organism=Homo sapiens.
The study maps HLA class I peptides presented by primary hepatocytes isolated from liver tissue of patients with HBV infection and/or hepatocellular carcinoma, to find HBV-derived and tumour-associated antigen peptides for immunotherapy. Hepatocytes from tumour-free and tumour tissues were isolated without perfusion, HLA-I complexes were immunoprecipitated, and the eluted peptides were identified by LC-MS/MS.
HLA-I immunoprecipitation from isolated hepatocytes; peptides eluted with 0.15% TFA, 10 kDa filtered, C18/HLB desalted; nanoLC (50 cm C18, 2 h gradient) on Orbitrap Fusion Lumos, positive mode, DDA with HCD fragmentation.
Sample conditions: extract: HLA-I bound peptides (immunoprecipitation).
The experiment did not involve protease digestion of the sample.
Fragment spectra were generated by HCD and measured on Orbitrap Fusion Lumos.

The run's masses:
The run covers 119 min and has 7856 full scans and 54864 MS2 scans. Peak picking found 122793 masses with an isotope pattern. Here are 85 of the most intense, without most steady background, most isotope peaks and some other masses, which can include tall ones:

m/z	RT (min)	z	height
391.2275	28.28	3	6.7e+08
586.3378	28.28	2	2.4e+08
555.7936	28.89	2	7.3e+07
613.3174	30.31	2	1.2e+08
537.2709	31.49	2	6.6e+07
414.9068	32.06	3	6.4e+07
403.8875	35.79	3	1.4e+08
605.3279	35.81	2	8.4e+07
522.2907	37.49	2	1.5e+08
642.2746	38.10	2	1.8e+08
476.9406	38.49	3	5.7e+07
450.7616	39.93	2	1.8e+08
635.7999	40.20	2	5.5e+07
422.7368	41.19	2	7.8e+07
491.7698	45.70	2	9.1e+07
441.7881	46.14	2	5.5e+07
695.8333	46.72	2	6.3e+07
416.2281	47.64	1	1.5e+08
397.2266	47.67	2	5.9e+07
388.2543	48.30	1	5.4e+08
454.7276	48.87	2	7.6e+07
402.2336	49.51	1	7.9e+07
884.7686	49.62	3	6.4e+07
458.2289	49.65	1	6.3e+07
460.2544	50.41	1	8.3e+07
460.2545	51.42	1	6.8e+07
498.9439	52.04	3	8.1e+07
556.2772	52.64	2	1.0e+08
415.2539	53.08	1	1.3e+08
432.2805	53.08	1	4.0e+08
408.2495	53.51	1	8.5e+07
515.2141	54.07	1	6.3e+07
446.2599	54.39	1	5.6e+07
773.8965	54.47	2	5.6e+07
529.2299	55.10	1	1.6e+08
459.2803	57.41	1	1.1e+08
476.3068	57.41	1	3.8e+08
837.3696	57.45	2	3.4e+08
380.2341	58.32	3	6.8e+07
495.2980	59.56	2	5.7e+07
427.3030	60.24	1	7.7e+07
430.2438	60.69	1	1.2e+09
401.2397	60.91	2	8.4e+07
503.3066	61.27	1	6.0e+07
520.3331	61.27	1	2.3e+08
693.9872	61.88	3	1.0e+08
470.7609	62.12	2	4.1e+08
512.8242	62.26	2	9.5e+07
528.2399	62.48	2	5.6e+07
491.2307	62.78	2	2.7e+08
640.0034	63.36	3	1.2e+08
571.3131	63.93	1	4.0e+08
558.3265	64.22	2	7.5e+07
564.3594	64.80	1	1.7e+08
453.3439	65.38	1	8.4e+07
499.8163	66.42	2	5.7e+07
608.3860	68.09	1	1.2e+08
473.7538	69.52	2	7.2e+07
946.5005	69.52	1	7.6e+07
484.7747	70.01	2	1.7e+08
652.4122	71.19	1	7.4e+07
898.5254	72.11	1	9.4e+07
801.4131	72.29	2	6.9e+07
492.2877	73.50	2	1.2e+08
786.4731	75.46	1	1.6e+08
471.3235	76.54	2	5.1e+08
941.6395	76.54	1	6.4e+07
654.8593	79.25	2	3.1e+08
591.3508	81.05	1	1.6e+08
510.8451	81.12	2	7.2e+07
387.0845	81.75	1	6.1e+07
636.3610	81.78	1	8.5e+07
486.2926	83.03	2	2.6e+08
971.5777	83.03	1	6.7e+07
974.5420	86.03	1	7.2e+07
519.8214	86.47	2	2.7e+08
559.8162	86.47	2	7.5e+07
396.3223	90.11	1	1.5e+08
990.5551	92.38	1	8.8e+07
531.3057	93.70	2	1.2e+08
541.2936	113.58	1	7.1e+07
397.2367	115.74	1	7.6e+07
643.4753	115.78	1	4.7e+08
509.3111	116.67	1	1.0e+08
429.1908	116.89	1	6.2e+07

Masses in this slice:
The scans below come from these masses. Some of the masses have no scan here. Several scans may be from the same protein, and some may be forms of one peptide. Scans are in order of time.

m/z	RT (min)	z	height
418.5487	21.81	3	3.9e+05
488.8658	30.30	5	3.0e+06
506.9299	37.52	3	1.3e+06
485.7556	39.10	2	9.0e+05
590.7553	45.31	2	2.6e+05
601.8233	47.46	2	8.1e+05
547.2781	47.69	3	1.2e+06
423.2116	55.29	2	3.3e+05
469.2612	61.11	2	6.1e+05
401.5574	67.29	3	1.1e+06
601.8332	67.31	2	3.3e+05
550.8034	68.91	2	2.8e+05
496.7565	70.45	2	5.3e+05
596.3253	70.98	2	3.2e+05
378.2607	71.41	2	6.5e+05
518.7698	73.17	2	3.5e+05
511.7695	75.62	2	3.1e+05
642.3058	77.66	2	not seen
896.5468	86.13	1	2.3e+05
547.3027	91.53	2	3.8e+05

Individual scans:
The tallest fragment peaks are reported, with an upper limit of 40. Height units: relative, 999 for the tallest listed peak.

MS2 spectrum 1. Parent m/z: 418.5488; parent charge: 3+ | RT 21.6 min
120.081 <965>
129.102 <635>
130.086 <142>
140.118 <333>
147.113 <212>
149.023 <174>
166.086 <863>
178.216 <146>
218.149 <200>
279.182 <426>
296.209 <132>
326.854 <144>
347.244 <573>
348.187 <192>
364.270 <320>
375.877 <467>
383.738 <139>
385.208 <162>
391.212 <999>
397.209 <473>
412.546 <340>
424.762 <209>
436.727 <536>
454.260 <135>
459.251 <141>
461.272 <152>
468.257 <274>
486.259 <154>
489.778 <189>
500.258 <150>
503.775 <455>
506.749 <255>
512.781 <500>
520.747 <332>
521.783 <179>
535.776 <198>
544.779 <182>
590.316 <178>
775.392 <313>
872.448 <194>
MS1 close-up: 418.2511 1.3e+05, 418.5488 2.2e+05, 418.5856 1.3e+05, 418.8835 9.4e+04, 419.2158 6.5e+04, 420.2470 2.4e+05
Peak annotations:
166.086	y1
424.762	y7²⁺
544.779	b9²⁺
500.258	b8-H2O²⁺
535.776	b9-H2O²⁺
412.546	precursor-H2O³⁺
120.081	imm(F)
First choice: EEM[Oxidation]KQRKAAF
Est. probability: 0.60
Next best: KFNKEQQNAF [0.05]
More than one peptide fits the precursor and some of the fragments.

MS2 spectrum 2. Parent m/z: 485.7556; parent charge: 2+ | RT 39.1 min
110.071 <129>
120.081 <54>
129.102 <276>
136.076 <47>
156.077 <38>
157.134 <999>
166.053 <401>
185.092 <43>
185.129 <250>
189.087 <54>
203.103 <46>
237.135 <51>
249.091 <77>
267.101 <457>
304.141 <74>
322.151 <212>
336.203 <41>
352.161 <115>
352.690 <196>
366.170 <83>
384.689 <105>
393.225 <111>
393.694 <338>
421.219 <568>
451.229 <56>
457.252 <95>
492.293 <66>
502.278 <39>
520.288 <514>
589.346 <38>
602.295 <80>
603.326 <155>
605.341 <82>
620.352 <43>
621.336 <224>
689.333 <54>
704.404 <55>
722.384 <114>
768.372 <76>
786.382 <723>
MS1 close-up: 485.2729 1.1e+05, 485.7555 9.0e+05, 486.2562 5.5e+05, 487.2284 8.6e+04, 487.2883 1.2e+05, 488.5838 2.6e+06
Peak annotations:
166.053	y1
267.101	y2
366.170	y3
602.295	y5
689.333	y6
786.382	y7
393.694	y7²⁺
185.129	b2
605.341	b6
704.404	b7
203.103	y2-CH4SO
249.091	y2-H2O
722.384	y7-CH4SO
768.372	y7-H2O
384.689	y7-H2O²⁺
157.134	a2
185.092	internal PS
237.135	internal HV
304.141	internal PSH-H2O
322.151	internal PSH
336.203	internal HVV
421.219	internal PSHV
520.288	internal PSHVV
621.336	internal PSHVVT
110.071	imm(H)
First choice: ALPSHVVTM[Oxidation]
Est. probability: 0.99

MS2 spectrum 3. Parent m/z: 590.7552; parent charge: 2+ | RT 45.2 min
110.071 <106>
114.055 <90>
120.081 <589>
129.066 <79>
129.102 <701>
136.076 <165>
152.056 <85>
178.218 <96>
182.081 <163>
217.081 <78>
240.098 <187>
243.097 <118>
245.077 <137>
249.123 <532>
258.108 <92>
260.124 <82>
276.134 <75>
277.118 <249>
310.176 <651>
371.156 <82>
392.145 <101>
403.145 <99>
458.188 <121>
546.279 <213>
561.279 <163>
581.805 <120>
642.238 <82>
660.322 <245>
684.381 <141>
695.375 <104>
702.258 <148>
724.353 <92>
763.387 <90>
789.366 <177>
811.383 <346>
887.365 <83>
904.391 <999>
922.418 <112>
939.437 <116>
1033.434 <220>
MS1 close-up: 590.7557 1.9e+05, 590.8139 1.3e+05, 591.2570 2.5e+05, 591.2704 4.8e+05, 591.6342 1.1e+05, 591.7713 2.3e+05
Peak annotations:
546.279	y4
660.322	y5
789.366	y6
904.391	y7
1033.434	y8
277.118	b2
392.145	b3
887.365	y7-NH3
249.123	a2
217.081	internal ED-CO
245.077	internal ED
120.081	imm(F)
First choice: FEDENGQRW
Est. probability: 0.99

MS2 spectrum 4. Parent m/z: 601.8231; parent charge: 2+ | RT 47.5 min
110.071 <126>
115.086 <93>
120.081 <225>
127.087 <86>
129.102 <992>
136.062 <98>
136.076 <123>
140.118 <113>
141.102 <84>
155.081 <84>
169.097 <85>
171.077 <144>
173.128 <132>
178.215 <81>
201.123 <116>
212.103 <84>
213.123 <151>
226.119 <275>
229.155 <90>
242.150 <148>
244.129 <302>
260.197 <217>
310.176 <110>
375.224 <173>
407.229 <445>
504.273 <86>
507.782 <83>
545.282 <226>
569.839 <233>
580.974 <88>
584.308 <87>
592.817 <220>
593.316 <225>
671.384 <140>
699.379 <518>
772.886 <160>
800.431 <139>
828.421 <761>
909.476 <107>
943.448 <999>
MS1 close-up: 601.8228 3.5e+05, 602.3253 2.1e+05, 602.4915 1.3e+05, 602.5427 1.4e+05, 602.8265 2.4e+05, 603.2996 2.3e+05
Peak annotations:
260.197	y2
375.224	y3
699.379	b7
828.421	b8
943.448	b9
671.384	a7
800.431	a8
592.817	precursor-H2O²⁺
593.316	precursor-NH3²⁺
First choice: DRGASIVEDKL
Est. probability: 0.75

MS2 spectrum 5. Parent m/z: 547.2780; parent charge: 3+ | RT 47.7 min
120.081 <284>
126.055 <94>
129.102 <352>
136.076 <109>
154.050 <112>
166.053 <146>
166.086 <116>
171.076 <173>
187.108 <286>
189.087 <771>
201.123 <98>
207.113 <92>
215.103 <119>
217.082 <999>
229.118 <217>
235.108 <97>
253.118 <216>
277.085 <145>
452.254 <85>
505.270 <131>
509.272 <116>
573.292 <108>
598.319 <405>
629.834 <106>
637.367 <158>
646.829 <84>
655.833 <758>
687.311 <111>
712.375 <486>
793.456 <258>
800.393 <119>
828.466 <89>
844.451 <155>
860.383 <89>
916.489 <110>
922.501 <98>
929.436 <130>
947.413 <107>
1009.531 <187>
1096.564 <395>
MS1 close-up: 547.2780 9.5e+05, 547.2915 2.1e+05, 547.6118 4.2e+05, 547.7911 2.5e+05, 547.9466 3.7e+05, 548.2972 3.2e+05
Peak annotations:
166.086	y1
253.118	y2
452.254	y4
509.272	y5
637.367	y6
793.456	y8
922.501	y9
1009.531	y10
505.270	y10²⁺
1096.564	y11
598.319	y12²⁺
655.833	y13²⁺
712.375	y14²⁺
217.082	b2
235.108	y2-H2O
646.829	y13-H2O²⁺
189.087	a2
187.108	internal VS
201.123	internal ID-CO
215.103	internal DV
229.118	internal ID
120.081	imm(F)
First choice: SEIDVSSEGVKGAKSF
Est. probability: 0.99
Another precursor seems to contribute: FSSDHLIEM[Oxidation]/2 at m/z 547.75, with y1 166.053, b6 687.311, b7 800.393, y7 860.383, b8 929.436, y8 947.413

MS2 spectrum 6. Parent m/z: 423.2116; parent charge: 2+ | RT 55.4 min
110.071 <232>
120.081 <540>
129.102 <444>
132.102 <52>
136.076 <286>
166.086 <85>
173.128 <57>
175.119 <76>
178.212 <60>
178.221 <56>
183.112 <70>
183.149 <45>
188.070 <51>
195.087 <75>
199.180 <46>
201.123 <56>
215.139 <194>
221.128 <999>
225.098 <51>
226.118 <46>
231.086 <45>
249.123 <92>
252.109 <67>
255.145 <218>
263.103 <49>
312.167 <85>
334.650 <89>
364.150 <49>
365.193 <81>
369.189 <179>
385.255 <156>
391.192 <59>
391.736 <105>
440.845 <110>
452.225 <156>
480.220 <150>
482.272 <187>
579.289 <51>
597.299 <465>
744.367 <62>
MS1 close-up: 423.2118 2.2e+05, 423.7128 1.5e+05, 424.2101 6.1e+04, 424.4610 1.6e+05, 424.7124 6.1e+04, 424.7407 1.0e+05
Peak annotations:
255.145	y2
312.167	y3
369.189	y4
482.272	y5
597.299	y6
744.367	y7
249.123	b2
364.150	b3
579.289	y6-H2O
221.128	a2
195.087	internal GH
252.109	internal GGH
263.103	internal FD
365.193	internal LGGH
110.071	imm(H)
120.081	imm(F)
First choice: TFDLGGHV
Est. probability: 0.99

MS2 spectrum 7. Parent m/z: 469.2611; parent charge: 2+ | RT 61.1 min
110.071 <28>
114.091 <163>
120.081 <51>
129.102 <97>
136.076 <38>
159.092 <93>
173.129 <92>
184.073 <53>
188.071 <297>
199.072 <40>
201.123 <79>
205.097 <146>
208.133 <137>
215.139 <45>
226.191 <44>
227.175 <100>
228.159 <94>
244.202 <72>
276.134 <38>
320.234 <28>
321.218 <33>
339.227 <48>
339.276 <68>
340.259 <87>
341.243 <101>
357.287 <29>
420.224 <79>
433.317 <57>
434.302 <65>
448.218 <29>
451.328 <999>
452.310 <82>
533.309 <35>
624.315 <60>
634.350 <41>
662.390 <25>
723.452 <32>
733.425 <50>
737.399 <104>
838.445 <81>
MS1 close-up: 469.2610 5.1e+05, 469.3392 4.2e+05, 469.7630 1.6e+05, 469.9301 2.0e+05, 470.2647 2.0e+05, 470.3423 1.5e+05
Peak annotations:
205.097	y1
276.134	y2
624.315	y5
737.399	y6
838.445	y7
201.123	b2
662.390	b6
733.425	b7
173.129	a2
420.224	internal KGYA
136.076	imm(Y)
159.092	imm(W)
First choice: VTIKGYAW
Est. probability: 0.99

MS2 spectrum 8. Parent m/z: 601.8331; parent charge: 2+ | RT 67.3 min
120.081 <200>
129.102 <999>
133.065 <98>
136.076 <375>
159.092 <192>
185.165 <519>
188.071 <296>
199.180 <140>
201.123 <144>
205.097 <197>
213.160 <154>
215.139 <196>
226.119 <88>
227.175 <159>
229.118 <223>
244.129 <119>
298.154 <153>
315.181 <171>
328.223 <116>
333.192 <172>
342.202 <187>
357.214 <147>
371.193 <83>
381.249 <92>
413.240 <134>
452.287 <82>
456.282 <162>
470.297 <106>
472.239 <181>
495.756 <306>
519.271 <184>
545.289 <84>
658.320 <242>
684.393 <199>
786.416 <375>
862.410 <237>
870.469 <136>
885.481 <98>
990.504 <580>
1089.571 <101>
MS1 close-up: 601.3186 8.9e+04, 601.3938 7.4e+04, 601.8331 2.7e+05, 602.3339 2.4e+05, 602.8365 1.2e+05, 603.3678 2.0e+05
Peak annotations:
205.097	y1
333.192	y2
519.271	y3
862.410	y6
990.504	y7
495.756	y7²⁺
1089.571	y8
545.289	y8²⁺
213.160	b2
456.282	b4
684.393	b6
870.469	b7
315.181	y2-H2O
185.165	a2
357.214	internal KDL
472.239	internal KDLD
159.092	imm(W)
First choice: IVKDLDWKW
Est. probability: 0.99

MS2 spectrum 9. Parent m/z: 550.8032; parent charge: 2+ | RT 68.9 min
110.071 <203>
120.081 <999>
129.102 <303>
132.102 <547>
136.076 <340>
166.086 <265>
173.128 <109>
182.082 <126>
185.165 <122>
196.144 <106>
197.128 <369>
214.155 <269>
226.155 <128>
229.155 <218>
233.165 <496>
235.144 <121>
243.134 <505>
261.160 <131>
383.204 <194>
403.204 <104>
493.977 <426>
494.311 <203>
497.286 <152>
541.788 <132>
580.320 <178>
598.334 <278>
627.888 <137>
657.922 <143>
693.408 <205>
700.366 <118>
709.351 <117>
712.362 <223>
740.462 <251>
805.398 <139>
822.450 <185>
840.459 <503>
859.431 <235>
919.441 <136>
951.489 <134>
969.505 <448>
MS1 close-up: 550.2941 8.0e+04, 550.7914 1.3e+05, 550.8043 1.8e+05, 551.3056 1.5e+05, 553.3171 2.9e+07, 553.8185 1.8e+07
Peak annotations:
132.102	y1
261.160	b2
497.286	b4
598.334	b5
840.459	b7
969.505	b8
243.134	y2-H2O
580.320	b5-H2O
693.408	b6-H2O
822.450	b7-H2O
951.489	b8-H2O
233.165	a2
110.071	imm(H)
120.081	imm(F)
First choice: FIVHTIEEI
Est. probability: 0.99

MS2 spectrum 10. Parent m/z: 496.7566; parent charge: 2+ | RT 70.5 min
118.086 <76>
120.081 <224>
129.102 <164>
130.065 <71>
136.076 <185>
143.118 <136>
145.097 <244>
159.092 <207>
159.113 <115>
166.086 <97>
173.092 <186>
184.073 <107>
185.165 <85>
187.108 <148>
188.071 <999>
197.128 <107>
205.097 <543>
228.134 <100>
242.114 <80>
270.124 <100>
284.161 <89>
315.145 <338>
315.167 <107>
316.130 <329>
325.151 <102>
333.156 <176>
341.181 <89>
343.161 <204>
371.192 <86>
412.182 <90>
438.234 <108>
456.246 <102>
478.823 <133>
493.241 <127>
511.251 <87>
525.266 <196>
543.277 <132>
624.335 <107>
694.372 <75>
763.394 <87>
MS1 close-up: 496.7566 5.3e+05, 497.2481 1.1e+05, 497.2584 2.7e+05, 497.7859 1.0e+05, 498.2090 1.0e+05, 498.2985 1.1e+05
Peak annotations:
205.097	y1
333.156	y2
173.092	b2
315.145	y2-H2O
316.130	y2-NH3
242.114	b3-H2O
343.161	b4-H2O
456.246	b5-H2O
543.277	b6-H2O
145.097	a2
315.167	internal SVQ
159.092	imm(W)
First choice: TASTISVQW
Est. probability: 0.90

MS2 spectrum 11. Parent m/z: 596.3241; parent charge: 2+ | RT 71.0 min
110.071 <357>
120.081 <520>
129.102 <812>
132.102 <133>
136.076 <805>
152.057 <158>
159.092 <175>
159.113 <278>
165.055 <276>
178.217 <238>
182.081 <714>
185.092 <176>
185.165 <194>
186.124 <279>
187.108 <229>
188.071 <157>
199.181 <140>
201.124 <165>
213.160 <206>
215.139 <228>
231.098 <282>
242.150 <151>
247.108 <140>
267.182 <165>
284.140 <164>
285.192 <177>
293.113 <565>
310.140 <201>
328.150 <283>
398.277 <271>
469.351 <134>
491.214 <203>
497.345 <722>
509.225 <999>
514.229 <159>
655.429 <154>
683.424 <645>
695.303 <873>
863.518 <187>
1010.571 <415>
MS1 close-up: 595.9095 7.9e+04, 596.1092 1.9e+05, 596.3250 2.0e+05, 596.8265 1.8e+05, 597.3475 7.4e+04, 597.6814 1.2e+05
Peak annotations:
182.081	y1
509.225	y4
695.303	y5
186.124	b2
285.192	b3
398.277	b4
497.345	b5
683.424	b6
1010.571	b9
293.113	y2-H2O
491.214	y4-H2O
267.182	b3-H2O
863.518	b8-H2O
469.351	a5
655.429	a6
185.165	internal VL-CO
213.160	internal VL
231.098	internal TE
284.140	internal WP
310.140	internal PTE-H2O
328.150	internal PTE
514.229	internal WPTE
136.076	imm(Y)
159.092	imm(W)
First choice: GKVLVWPTEY
Est. probability: 0.99

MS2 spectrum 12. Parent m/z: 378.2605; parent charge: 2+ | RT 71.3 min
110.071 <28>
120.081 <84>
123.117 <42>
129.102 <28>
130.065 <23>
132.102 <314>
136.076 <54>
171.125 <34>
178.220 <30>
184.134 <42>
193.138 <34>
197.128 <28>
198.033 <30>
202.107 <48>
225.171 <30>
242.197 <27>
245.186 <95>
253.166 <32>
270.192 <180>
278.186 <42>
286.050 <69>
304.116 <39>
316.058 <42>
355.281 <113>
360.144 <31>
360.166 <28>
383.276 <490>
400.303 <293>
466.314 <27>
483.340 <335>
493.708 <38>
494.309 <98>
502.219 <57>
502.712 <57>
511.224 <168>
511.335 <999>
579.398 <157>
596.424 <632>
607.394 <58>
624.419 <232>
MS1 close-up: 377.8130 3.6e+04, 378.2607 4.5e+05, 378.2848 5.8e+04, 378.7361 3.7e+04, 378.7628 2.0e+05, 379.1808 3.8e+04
Peak annotations: none made
First choice: none found

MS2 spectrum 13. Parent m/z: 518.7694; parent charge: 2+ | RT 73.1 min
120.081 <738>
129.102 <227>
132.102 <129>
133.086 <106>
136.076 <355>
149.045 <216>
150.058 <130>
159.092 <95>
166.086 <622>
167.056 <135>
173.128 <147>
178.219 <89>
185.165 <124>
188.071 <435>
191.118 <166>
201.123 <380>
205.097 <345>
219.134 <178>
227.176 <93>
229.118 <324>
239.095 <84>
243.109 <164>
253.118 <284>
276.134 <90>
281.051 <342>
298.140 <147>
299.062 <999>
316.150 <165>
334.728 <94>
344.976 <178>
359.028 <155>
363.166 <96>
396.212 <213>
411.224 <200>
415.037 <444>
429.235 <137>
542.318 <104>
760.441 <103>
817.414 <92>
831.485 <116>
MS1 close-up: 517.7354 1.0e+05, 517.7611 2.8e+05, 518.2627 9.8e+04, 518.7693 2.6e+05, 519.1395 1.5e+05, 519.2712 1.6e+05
Peak annotations:
166.086	y1
253.118	y2
229.118	b2
316.150	b3
429.235	b4
542.318	b5
363.166	y3-H2O
298.140	b3-H2O
411.224	b4-H2O
201.123	a2
120.081	imm(F)
First choice: VESILNQSF
Est. probability: 0.99

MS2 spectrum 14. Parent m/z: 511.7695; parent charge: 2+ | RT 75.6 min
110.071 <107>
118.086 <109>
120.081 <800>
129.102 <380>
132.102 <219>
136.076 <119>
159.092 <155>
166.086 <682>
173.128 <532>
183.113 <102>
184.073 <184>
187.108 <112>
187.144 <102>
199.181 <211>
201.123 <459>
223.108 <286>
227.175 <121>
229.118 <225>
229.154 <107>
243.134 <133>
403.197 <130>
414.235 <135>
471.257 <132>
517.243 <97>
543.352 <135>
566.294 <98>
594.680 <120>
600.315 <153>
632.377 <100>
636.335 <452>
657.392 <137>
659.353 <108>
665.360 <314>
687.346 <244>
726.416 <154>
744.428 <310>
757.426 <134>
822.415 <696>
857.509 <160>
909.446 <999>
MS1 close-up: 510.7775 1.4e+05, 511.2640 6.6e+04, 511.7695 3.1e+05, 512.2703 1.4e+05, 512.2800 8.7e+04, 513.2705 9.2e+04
Peak annotations:
166.086	y1
223.108	y2
636.335	y6
822.415	y7
909.446	y8
201.123	b2
687.346	b6
403.197	y7-NH3²⁺
183.113	b2-H2O
173.128	a2
659.353	a6
414.235	internal KDGL
517.243	internal SWKD
120.081	imm(F)
159.092	imm(W)
First choice: ISWKDGLGF
Est. probability: 0.99

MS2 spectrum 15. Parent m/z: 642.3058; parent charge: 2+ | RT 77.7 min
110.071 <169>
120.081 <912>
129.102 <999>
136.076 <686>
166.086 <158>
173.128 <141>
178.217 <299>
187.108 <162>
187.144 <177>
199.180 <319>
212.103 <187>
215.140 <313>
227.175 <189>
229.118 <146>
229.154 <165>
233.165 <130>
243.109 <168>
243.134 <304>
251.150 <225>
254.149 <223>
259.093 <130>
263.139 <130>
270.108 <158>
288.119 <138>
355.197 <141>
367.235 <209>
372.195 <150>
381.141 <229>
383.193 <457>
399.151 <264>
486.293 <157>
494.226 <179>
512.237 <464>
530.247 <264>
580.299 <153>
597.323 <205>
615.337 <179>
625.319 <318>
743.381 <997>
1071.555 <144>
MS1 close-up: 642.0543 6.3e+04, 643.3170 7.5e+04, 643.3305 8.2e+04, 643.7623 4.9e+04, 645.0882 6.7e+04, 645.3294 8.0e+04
Peak annotations: none made
First choice: none found

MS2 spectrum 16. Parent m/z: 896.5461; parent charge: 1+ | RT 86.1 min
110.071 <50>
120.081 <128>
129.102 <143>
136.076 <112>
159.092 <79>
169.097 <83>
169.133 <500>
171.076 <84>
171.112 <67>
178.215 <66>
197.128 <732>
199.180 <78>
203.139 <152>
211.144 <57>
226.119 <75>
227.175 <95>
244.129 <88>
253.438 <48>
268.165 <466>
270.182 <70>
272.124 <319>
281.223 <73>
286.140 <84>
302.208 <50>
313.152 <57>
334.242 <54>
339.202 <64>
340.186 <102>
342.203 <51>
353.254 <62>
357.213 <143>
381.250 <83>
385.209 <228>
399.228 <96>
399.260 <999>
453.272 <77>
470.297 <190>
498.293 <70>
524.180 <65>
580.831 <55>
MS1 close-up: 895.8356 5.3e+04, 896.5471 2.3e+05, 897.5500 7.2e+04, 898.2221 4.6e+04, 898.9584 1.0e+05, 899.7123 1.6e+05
Peak annotations:
203.139	y2
302.208	y3
399.260	y4
227.175	b2
342.203	b3
399.228	b4
498.293	b5
381.250	y4-H2O
199.180	a2
470.297	a5
268.165	internal PVA
272.124	internal DGV
286.140	internal LDG
385.209	internal LDGV
First choice: LLDGVPVAL
Est. probability: 0.98

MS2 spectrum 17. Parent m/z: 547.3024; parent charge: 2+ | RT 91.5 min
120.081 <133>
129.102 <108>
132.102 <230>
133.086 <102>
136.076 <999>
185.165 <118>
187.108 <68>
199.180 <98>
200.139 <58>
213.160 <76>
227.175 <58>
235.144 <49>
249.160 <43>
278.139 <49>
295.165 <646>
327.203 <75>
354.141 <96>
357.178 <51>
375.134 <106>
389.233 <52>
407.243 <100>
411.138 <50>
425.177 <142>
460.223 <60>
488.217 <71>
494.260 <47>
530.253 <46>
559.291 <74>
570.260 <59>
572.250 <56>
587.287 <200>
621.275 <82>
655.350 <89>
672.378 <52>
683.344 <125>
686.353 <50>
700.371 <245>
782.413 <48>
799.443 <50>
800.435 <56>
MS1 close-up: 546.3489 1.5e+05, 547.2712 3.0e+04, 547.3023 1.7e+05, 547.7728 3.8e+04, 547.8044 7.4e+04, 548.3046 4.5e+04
Peak annotations: none made
First choice: no reliable match

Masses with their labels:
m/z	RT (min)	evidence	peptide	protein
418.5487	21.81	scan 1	EEM[Oxidation]KQRKAAF (uncertain)	EFHD2, if the peptide is right
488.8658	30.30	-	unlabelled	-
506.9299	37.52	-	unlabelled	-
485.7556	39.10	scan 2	ALPSHVVTM[Oxidation]	CS
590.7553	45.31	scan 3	FEDENGQRW	ACSL3
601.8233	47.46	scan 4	DRGASIVEDKL (uncertain)	-
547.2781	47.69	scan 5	SEIDVSSEGVKGAKSF	EFHD2
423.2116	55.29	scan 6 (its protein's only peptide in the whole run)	TFDLGGHV	SAR1B (rests on one peptide)
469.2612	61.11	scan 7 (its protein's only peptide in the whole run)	VTIKGYAW	SUOX (rests on one peptide)
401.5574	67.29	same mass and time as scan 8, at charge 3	IVKDLDWKW	DEGS1
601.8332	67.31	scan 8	IVKDLDWKW	DEGS1
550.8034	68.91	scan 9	FIVHTIEEI	ACTN1 (or a close relative)
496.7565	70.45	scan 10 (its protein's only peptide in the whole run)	TASTISVQW	SNED1 (rests on one peptide)
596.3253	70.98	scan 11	GKVLVWPTEY	UGT2B15 (or a close relative)
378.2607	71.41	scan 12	unlabelled	-
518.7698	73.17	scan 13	VESILNQSF	PREX1
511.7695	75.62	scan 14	ISWKDGLGF	ACTN1
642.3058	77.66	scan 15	unlabelled	-
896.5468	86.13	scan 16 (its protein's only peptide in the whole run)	LLDGVPVAL	NEK7 (rests on one peptide)
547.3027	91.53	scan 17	unlabelled	-

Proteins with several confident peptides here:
- Scans 9 and 14: 2 peptides of Alpha-actinin-1 (ACTN1, P12814). These scans cover residues 171-179 and 536-544 of its 892 residues. 1 of the peptides could also come from a close relative.